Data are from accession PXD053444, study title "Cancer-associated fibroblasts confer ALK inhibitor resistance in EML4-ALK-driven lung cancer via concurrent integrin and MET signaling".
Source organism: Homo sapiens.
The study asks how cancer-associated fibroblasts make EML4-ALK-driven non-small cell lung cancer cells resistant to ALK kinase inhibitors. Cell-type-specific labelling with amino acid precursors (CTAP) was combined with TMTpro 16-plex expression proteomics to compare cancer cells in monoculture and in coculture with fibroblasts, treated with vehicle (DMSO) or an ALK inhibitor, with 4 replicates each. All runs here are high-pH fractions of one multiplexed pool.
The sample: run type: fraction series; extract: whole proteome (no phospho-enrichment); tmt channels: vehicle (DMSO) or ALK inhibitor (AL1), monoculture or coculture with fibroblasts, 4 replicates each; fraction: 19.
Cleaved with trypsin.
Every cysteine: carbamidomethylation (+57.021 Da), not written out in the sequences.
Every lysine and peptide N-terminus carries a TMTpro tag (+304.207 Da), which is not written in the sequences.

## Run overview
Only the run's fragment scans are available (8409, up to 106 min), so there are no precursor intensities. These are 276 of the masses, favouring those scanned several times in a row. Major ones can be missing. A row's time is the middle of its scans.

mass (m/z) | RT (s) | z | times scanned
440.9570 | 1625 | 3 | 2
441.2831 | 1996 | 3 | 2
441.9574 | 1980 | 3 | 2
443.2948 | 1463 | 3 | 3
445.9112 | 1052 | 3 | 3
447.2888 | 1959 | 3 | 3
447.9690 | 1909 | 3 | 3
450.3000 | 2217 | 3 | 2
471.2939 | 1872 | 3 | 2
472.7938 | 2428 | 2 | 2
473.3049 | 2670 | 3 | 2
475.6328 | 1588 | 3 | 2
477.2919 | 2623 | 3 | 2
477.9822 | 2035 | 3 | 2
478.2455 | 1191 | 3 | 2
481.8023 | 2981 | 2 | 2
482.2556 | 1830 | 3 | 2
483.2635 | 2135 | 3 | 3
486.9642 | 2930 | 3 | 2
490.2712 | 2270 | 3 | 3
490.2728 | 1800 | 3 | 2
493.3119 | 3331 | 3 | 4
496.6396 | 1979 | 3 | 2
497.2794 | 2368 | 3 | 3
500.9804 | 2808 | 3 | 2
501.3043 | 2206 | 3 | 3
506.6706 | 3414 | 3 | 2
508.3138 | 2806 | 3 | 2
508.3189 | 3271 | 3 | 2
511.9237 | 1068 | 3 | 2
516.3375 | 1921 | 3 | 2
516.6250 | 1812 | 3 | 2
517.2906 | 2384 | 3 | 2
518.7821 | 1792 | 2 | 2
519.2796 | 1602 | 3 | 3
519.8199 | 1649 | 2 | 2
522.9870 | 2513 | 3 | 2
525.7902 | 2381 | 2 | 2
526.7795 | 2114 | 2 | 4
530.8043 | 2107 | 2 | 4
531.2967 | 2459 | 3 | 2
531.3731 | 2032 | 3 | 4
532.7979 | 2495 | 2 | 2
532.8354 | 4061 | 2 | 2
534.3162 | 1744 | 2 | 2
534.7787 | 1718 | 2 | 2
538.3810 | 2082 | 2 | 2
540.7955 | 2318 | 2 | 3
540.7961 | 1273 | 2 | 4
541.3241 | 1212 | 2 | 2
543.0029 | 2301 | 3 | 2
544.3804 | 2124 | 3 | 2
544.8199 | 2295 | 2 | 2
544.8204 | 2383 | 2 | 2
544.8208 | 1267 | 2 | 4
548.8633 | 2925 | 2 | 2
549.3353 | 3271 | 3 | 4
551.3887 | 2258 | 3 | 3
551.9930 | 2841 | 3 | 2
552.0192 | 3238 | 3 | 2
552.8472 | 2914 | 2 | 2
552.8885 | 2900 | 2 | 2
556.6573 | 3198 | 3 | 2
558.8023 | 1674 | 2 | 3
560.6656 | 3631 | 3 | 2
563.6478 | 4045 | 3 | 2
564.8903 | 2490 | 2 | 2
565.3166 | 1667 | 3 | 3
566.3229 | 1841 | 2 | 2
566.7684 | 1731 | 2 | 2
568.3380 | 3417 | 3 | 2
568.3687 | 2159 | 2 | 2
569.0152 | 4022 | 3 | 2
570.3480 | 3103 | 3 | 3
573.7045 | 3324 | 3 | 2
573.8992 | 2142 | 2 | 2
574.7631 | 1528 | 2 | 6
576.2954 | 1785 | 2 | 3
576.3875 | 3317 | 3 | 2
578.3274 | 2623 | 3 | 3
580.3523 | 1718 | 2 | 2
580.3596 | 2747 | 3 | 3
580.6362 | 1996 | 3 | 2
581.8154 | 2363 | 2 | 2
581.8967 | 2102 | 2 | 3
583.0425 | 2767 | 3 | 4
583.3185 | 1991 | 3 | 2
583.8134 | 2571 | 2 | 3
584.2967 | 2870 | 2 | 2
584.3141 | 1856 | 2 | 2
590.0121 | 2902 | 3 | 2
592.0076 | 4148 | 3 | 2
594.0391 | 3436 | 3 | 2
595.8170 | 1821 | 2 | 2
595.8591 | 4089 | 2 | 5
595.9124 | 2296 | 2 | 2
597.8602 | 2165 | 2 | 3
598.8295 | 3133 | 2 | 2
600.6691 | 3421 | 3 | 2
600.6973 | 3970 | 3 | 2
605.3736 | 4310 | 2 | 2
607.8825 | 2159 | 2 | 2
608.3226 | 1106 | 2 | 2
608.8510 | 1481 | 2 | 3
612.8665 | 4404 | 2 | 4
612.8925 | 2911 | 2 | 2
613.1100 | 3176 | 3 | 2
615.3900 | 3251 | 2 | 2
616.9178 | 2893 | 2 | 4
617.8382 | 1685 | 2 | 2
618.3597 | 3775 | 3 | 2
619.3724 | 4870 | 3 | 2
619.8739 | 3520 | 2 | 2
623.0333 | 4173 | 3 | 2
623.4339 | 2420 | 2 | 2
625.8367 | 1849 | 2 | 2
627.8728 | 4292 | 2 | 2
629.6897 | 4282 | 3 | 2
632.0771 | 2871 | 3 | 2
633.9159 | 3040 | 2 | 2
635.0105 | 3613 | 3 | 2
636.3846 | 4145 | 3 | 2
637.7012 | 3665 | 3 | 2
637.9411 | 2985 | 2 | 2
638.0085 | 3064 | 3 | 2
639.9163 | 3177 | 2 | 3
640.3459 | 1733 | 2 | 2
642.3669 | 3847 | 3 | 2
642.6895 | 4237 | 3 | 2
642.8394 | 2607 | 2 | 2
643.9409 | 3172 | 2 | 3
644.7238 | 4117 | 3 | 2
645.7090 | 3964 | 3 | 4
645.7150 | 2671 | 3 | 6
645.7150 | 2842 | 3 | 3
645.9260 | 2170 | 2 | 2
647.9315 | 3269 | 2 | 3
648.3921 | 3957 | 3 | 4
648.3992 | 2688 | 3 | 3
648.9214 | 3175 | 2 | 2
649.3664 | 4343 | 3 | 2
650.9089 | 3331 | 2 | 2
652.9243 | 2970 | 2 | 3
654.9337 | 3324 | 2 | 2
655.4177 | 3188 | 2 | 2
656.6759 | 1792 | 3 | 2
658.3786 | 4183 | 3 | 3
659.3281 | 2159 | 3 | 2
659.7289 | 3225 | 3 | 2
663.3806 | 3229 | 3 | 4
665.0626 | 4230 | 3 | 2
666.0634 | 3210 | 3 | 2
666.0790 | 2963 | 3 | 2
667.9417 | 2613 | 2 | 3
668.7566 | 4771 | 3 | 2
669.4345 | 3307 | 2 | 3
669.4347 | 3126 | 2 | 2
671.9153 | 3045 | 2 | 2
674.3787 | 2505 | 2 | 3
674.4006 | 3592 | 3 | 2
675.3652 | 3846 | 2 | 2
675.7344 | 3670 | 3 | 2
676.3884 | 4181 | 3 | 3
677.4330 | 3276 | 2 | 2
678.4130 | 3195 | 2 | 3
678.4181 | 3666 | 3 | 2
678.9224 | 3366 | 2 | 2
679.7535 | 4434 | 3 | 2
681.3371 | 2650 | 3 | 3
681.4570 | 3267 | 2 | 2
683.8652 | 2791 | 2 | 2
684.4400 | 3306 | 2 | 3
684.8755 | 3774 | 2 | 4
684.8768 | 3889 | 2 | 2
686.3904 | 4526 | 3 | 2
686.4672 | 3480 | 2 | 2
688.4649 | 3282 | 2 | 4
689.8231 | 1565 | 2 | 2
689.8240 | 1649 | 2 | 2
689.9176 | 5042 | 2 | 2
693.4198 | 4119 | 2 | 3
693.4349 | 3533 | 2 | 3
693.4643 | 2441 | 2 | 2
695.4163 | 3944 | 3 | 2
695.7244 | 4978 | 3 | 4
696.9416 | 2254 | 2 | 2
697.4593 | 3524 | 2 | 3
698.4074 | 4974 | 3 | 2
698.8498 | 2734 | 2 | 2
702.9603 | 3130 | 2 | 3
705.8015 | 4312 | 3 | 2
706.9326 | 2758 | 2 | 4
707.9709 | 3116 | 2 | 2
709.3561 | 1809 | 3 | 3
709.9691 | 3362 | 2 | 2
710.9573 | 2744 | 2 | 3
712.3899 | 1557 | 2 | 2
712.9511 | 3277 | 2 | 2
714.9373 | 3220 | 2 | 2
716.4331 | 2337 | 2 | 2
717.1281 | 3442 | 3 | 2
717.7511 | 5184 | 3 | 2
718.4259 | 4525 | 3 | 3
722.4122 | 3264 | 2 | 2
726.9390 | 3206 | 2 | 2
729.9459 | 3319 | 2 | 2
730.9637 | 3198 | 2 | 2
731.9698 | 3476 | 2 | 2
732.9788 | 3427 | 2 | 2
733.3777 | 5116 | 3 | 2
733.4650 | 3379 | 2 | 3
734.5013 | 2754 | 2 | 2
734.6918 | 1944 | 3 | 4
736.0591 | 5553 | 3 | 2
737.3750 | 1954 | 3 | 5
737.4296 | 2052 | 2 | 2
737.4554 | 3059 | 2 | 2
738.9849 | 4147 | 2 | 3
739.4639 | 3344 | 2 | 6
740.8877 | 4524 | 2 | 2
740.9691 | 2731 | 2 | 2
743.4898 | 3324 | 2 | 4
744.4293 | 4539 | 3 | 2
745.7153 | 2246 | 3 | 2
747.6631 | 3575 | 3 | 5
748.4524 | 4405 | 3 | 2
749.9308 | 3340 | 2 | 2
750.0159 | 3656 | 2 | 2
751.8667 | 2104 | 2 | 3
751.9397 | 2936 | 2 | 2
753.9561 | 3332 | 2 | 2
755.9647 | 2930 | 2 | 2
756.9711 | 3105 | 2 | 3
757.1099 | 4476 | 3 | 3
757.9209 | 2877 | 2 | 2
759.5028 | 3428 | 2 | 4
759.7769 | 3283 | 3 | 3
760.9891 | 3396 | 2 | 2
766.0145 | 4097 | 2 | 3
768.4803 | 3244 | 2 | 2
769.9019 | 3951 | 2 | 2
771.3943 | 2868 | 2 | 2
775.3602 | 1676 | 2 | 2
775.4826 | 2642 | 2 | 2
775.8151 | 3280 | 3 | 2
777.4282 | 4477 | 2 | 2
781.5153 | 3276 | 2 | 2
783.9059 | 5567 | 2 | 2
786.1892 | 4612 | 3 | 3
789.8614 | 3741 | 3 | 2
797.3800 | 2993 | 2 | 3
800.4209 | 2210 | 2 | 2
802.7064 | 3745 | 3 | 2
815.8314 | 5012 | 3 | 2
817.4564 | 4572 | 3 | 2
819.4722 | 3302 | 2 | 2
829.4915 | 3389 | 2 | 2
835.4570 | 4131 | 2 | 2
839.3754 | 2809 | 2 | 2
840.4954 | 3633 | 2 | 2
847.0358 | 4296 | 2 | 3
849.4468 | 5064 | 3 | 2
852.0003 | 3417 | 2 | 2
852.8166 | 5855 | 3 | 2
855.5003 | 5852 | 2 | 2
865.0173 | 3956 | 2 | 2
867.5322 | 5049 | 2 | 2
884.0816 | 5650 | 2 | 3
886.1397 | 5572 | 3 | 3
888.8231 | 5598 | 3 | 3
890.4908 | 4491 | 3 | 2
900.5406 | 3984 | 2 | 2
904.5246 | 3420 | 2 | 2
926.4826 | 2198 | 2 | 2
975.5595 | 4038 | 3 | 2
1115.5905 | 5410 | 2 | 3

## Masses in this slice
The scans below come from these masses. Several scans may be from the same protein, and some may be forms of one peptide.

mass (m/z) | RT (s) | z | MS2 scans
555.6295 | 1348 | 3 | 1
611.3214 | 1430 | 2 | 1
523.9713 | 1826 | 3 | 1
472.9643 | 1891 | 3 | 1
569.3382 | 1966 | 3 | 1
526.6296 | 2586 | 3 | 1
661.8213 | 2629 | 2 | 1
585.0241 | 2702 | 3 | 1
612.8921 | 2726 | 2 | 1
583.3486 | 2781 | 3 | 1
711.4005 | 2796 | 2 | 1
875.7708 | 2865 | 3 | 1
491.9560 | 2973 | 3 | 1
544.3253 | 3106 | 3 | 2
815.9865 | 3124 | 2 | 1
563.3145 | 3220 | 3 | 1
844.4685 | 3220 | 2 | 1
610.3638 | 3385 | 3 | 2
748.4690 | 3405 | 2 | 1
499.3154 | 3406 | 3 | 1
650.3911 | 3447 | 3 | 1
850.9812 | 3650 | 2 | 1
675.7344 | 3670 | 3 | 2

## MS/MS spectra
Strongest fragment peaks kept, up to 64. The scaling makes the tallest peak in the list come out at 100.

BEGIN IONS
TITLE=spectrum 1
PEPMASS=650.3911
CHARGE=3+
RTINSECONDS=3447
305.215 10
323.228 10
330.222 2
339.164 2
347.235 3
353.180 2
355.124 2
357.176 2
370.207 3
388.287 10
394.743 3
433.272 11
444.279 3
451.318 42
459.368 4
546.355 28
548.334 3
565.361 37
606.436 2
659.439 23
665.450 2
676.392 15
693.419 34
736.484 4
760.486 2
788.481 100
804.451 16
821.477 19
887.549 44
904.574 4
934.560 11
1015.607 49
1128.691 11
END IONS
Identified fragments:
y1	451.318
y2	565.361
y3	693.419
y4	821.477
y5	934.560
b1	433.272
b2	546.355
b3	659.439
b4	788.481
b5	887.549
b6	1015.607
b7	1128.691
y2-NH3	548.334
y3-NH3	676.392
y4-NH3	804.451
a4	760.486
int EVQ-H2O	339.164
int EVQ	357.176
int QLQ	370.207
whole tag	305.215
Top hit: QLLEVQLQQNK, very high
Source protein: Golgin subfamily B member 1 (GOLGB1, Q14789)

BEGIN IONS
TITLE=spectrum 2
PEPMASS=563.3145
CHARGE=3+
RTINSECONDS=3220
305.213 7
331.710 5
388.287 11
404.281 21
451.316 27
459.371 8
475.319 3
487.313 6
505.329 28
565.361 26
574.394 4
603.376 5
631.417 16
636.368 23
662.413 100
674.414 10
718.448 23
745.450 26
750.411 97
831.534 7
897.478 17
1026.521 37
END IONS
Identified fragments:
y1	451.316
y2	565.361
y3	662.413
y3++	331.710
b1	404.281
b2	505.329
b3	636.368
b4	750.411
b5	897.478
b6	1026.521
b2-H2O	487.313
whole tag	305.213
Top hit: VTMNFEPNK, very high
Source protein: Integrin alpha-1 (ITGA1, P56199)

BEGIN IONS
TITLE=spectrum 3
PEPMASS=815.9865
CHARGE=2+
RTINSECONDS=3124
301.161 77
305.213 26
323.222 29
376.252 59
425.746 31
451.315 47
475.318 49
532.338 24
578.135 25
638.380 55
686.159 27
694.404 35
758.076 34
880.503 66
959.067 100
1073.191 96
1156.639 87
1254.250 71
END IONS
Identified fragments:
y1	451.315
y3	694.404
y5	880.503
y7	1156.639
b1	376.252
b2	475.318
b3	638.380
whole tag	305.213
Top hit: AVYISVQDK, very high
Source protein: Protein PBDC1 (PBDC1, Q9BVG4)

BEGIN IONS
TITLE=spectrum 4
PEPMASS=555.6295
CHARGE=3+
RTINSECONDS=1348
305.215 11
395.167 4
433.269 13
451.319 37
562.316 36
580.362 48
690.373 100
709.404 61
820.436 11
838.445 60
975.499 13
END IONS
Identified fragments:
y1	451.319
y2	580.362
y3	709.404
y4	838.445
y5	975.499
b1	433.269
b2	562.316
b3	690.373
y4-H2O	820.436
int EQH	395.167
whole tag	305.215
Top hit: QEQHEEEK, very high
Source protein: Protein PRRC2C (PRRC2C, Q9Y520)

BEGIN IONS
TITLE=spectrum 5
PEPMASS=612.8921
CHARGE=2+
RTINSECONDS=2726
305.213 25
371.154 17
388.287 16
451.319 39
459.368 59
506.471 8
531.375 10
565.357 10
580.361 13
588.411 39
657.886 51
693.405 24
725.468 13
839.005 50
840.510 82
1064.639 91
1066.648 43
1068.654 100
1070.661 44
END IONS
Identified fragments: nothing assigned
Top hit: no reliable match

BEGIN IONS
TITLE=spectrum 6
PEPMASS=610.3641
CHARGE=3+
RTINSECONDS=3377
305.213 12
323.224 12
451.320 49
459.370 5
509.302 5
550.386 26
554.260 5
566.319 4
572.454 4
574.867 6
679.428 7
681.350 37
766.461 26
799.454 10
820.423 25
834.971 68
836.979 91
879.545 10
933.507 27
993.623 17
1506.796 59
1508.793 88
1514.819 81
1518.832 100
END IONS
Identified fragments:
y1	451.320
y2	550.386
y3	679.428
y4	766.461
y5	879.545
y7++	574.867
b2	509.302
b3	566.319
b4	681.350
b5-NH3	820.423
b6-NH3	933.507
whole tag	305.213
Top hit: GFGDRLLSEVK, very high
Source protein: Alpha-centractin (ACTR1A, P61163) (or a close relative)

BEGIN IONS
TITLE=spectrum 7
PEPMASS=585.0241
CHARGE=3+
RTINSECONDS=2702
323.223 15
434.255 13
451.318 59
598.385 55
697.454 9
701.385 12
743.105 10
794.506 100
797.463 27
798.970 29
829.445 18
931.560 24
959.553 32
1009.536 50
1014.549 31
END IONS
Identified fragments:
y1	451.318
y2	598.385
y3	697.454
y4	794.506
b1	434.255
b5	959.553
b3-NH3	701.385
b4-NH3	829.445
a5	931.560
Top hit: ERQQLPVFK, very high
Source protein: ATP-dependent RNA helicase DHX29 (DHX29, Q7Z478)

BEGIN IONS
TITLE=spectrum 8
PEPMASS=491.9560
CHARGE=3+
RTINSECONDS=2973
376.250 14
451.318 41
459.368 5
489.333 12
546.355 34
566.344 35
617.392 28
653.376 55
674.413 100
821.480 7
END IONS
Identified fragments:
y1	451.318
y2	566.344
y3	653.376
b1	376.250
b2	489.333
b3	546.355
b4	617.392
b5	674.413
b6	821.480
Top hit: ALGAGFSDK, very high
Source protein: Trifunctional enzyme subunit beta, mitochondrial (HADHB, P55084)

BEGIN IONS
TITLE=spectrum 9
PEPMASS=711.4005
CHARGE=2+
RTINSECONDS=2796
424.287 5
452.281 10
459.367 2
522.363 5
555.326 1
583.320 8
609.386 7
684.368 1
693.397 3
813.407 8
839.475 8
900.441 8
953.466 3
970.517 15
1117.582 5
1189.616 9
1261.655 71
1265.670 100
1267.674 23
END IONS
Identified fragments:
y3	609.386
y5	839.475
y6	970.517
b1	452.281
b2	583.320
b4	813.407
b5	900.441
b6-H2O	953.466
a1	424.287
a2	555.326
a3	684.368
Top hit: FMETSAK, high
Source protein: Ras-related protein Rab-2A (RAB2A, P61019) (or a close relative)

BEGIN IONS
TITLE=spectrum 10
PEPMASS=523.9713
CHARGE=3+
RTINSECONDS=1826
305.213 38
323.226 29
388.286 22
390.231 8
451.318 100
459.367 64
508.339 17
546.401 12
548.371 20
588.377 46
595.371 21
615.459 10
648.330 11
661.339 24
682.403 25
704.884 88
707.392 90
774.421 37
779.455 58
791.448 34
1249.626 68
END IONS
Identified fragments:
y1	451.318
y2	508.339
y3	595.371
y4	682.403
y5	779.455
y5++	390.231
b4	791.448
b3-NH3	661.339
b4-NH3	774.421
whole tag	305.213
Top hit: RCGLPSSGK, very high
Source protein: Kinesin-like protein KIF1C (KIF1C, O43896)

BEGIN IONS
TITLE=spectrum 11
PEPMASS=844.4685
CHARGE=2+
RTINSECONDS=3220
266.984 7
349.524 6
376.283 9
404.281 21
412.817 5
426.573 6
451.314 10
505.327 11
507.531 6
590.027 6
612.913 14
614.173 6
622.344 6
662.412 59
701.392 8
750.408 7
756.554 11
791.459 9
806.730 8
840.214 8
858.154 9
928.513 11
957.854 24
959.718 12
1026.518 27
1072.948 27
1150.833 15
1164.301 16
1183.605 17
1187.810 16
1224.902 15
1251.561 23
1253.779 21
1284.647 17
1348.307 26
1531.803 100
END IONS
Same neutral mass as scan 2, at another charge and at about the same time. Recurring here: that scan's b1, b2, b4, b6, y1 and y3.
Identified fragments:
y1	451.314
y3	662.412
y4	791.459
y7	1183.605
y8	1284.647
b1	404.281
b2	505.327
b4	750.408
b6	1026.518
a1	376.283
Top hit: VTMNFEPNK, very high
Source protein: Integrin alpha-1 (ITGA1, P56199)

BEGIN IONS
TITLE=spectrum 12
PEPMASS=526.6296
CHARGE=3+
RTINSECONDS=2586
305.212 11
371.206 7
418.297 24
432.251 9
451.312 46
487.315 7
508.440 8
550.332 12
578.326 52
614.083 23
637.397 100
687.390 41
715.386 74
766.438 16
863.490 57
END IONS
Identified fragments:
y2	637.397
y3	766.438
y4	863.490
y4++	432.251
b1	418.297
b2	578.326
b3	715.386
a2	550.332
a3	687.390
whole tag	305.212
Top hit: LCHPEWK, very high
Source protein: Collagen alpha-1(II) chain (COL2A1, P02458)

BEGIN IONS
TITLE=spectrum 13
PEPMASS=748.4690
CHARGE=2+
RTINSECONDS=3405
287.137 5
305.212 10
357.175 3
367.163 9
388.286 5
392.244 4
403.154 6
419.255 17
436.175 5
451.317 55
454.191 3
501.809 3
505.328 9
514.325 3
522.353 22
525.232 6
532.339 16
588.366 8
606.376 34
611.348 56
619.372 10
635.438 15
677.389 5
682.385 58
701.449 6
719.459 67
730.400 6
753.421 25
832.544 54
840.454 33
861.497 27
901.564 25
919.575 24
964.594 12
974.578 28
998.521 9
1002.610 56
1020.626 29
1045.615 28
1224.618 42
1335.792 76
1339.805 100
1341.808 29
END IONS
Identified fragments:
y1	451.317
y2	522.353
y3	635.438
y6	964.594
b1	419.255
b2	532.339
b3	619.372
b5	861.497
b6	974.578
b7	1045.615
y2-NH3	505.328
b2-H2O	514.325
b4-H2O	730.400
whole tag	305.212
Top hit: NISEIIAK, very high
Source protein: V-type proton ATPase subunit C 1 (ATP6V1C1, P21283)

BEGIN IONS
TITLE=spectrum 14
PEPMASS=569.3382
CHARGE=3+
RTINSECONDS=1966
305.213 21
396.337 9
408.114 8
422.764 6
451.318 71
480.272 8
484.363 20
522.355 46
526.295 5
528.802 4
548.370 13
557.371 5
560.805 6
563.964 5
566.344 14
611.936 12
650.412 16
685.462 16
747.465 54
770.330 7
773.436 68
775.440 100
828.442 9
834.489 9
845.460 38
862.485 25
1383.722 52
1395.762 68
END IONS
Identified fragments:
y1	451.318
y2	522.355
y3	650.412
y4	747.465
y5++	422.764
b5	862.485
b6++	480.272
b7++	528.802
b2-NH3	557.371
b5-NH3	845.460
a5	834.489
whole tag	305.213
Top hit: RIACGPPQAK, very high
Source protein: Protein PRRC2C (PRRC2C, Q9Y520)

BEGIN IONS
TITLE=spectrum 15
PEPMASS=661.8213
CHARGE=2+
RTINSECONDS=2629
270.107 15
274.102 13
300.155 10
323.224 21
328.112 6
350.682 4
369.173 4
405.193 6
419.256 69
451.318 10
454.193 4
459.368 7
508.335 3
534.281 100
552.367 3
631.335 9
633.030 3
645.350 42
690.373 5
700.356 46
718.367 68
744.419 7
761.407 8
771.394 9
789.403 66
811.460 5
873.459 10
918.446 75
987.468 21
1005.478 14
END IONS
Identified fragments:
y4	405.193
b1	419.256
b2	534.281
b3	631.335
b4	718.367
b5	789.403
b6	918.446
b7	1005.478
y3-H2O	300.155
b4-H2O	700.356
b5-H2O	771.394
b7-H2O	987.468
a4	690.373
a5	761.407
int SEG	274.102
Top hit: NDPSAESEGL, very high
Source protein: Corrinoid adenosyltransferase MMAB (MMAB, Q96EY8)

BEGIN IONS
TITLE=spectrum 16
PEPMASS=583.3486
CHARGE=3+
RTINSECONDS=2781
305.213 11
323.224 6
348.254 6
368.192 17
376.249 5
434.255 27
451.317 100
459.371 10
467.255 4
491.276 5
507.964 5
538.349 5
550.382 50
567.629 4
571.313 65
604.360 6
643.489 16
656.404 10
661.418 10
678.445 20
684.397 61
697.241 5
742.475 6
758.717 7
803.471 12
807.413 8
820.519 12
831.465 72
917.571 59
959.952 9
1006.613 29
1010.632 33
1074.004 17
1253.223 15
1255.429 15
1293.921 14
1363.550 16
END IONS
Identified fragments:
y1	451.317
y2	550.382
y3	678.445
y5	820.519
y6	917.571
b1	434.255
b2	571.313
b3	684.397
b4	831.465
y3-NH3	661.418
b6-H2O++	491.276
a3	656.404
a4	803.471
int PAAQ	368.192
whole tag	305.213
Top hit: EHLFPAAQVK, very high
Source protein: Short-chain specific acyl-CoA dehydrogenase, mitochondrial (ACADS, P16219)

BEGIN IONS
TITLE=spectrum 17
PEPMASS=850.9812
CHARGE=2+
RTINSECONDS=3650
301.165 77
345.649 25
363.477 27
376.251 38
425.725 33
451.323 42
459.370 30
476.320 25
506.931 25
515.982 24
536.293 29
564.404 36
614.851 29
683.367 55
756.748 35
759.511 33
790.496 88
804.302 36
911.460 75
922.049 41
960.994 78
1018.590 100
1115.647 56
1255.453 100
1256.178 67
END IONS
Identified fragments:
y1	451.323
y2	564.404
y4	790.496
y6	1018.590
b3	536.293
b4	683.367
b6	911.460
Top hit: SGSFPMPELK, very high
Source protein: Integrin alpha-1 (ITGA1, P56199)

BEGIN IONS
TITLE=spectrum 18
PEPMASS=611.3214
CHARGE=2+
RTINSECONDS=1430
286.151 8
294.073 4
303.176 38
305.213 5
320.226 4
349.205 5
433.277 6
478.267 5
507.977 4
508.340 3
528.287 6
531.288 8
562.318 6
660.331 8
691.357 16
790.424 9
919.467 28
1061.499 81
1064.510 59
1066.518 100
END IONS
Identified fragments:
y2	303.176
y4	531.288
y5	660.331
b1	433.277
b2	562.318
b3	691.357
b4	790.424
b5	919.467
y2-NH3	286.151
whole tag	305.213
Top hit: QEEVEQR, high
Source protein: Protein preY, mitochondrial (PYURF, Q96I23)

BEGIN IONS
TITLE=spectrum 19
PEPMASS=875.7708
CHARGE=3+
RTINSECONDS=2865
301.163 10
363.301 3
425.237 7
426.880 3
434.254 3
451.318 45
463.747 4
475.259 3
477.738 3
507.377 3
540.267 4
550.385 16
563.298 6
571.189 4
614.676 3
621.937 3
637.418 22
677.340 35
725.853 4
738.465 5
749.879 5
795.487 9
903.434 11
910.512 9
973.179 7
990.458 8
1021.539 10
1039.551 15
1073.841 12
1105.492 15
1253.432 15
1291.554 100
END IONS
Identified fragments:
y1	451.318
y2	550.385
y3	637.418
y4	738.465
y5	795.487
y6	910.512
y7	1039.551
b1	434.254
b2	563.298
b3	677.340
b5	903.434
b6	990.458
b7	1105.492
b9	1291.554
y7-H2O	1021.539
int EPVV	425.237
int PVVED	540.267
Top hit: EENPESDGEPVVEDGTSVK, very high
Source protein: Golgin subfamily A member 4 (GOLGA4, Q13439)

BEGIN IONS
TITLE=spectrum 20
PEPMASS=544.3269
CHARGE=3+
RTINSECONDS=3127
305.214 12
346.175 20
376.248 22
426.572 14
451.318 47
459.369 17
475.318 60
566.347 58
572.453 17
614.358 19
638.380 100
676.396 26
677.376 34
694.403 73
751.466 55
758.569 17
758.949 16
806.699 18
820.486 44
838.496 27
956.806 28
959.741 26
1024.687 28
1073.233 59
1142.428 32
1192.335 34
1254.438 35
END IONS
Same neutral mass as scan 3, at another charge and at about the same time. The peaks in common include scan 3's b1, b2, b3, y1 and y3.
Identified fragments:
y1	451.318
y2	566.347
y3	694.403
b1	376.248
b2	475.318
b3	638.380
b4	751.466
b5	838.496
y3-H2O	676.396
y3-NH3	677.376
b5-H2O	820.486
whole tag	305.214
Top hit: AVYISVQDK, very high
Source protein: Protein PBDC1 (PBDC1, Q9BVG4)

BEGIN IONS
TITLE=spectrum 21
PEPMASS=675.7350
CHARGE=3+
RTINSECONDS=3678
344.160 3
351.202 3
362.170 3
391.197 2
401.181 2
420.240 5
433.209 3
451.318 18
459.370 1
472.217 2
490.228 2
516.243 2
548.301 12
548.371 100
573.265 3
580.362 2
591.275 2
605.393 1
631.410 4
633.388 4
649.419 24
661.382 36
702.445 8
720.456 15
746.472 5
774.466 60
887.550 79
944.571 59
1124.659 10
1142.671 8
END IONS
Identified fragments:
y1	451.318
y2	548.371
y3	649.419
y4	720.456
b1	420.240
b2	548.301
b3	661.382
b4	774.466
b5	887.550
b6	944.571
b8	1142.671
y3-H2O	631.410
y4-H2O	702.445
b8-H2O	1124.659
a3	633.388
a4	746.472
int PTY-H2O	344.160
int PTY	362.170
int PTYA	433.209
Top hit: DQLLLGPTYATPK, very high
Source protein: Trifunctional enzyme subunit beta, mitochondrial (HADHB, P55084)

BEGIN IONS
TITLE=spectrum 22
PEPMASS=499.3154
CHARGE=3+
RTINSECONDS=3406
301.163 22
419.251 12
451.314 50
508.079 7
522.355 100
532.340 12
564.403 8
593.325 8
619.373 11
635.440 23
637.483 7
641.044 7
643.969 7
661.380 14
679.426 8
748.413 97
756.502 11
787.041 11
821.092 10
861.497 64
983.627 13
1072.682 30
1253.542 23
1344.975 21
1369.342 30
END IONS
The same neutral mass as scan 13, in a different charge state and at about the same time. Shared peaks include scan 13's b1, b2, b3, b5, y1, y2 and y3.
Identified fragments:
y1	451.314
y2	522.355
y3	635.440
b1	419.251
b2	532.340
b3	619.373
b4	748.413
b5	861.497
Top hit: NISEIIAK, very high
Source protein: V-type proton ATPase subunit C 1 (ATP6V1C1, P21283)

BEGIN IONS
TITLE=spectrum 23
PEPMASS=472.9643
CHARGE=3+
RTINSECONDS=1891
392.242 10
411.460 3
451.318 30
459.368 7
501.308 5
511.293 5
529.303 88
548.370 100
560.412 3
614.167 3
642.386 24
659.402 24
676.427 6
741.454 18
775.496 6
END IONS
Identified fragments:
y1	451.318
y2	548.370
y3	676.427
y4	775.496
b1	392.242
b2	529.303
b3	642.386
b4	741.454
y3-NH3	659.402
b2-H2O	511.293
a2	501.308
Top hit: SHLVQPK, very high
Source protein: Golgin subfamily A member 4 (GOLGA4, Q13439)

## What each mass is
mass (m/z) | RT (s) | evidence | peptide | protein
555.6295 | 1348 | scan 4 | QEQHEEEK | PRRC2C
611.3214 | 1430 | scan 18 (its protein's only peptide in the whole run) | QEEVEQR | PYURF (rests on one peptide)
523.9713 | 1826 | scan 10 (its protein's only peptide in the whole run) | RCGLPSSGK | KIF1C (rests on one peptide)
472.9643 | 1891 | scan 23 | SHLVQPK | GOLGA4
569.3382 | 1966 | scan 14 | RIACGPPQAK | PRRC2C
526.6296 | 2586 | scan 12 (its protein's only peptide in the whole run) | LCHPEWK | COL2A1 (rests on one peptide)
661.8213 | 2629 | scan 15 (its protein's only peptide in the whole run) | NDPSAESEGL | MMAB (rests on one peptide)
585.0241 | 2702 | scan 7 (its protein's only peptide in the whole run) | ERQQLPVFK | DHX29 (rests on one peptide)
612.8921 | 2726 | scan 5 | unlabelled | -
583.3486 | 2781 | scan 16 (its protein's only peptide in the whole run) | EHLFPAAQVK | ACADS (rests on one peptide)
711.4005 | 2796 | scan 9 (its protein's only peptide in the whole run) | FMETSAK | RAB2A (or a close relative) (rests on one peptide)
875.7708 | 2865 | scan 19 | EENPESDGEPVVEDGTSVK | GOLGA4
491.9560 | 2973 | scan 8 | ALGAGFSDK | HADHB
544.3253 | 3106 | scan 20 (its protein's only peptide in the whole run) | AVYISVQDK | PBDC1 (rests on one peptide)
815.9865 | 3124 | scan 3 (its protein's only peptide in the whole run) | AVYISVQDK | PBDC1 (rests on one peptide)
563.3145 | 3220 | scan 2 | VTMNFEPNK | ITGA1
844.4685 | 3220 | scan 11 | VTMNFEPNK | ITGA1
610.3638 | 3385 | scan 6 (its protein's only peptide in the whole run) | GFGDRLLSEVK | ACTR1A (or a close relative) (rests on one peptide)
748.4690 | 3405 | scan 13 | NISEIIAK | ATP6V1C1
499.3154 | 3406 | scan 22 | NISEIIAK | ATP6V1C1
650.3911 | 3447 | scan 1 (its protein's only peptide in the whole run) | QLLEVQLQQNK | GOLGB1 (rests on one peptide)
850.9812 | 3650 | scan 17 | SGSFPMPELK | ITGA1
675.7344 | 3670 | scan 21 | DQLLLGPTYATPK | HADHB

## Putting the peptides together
- Scans 2, 11 and 17: 2 peptides of Integrin alpha-1 (ITGA1, P56199). These scans cover residues 672-680 and 992-1001 of its 1179 residues.
- Scans 4 and 14: 2 peptides of Protein PRRC2C (PRRC2C, Q9Y520). These scans cover residues 88-95 and 220-229 of its 2896 residues.
- Scans 8 and 21: 2 peptides of Trifunctional enzyme subunit beta, mitochondrial (HADHB, P55084). These scans cover residues 120-128 and 349-361 of its 474 residues.
- Scans 19 and 23: 2 peptides of Golgin subfamily A member 4 (GOLGA4, Q13439). These scans cover residues 261-279 and 1910-1916 of its 2230 residues.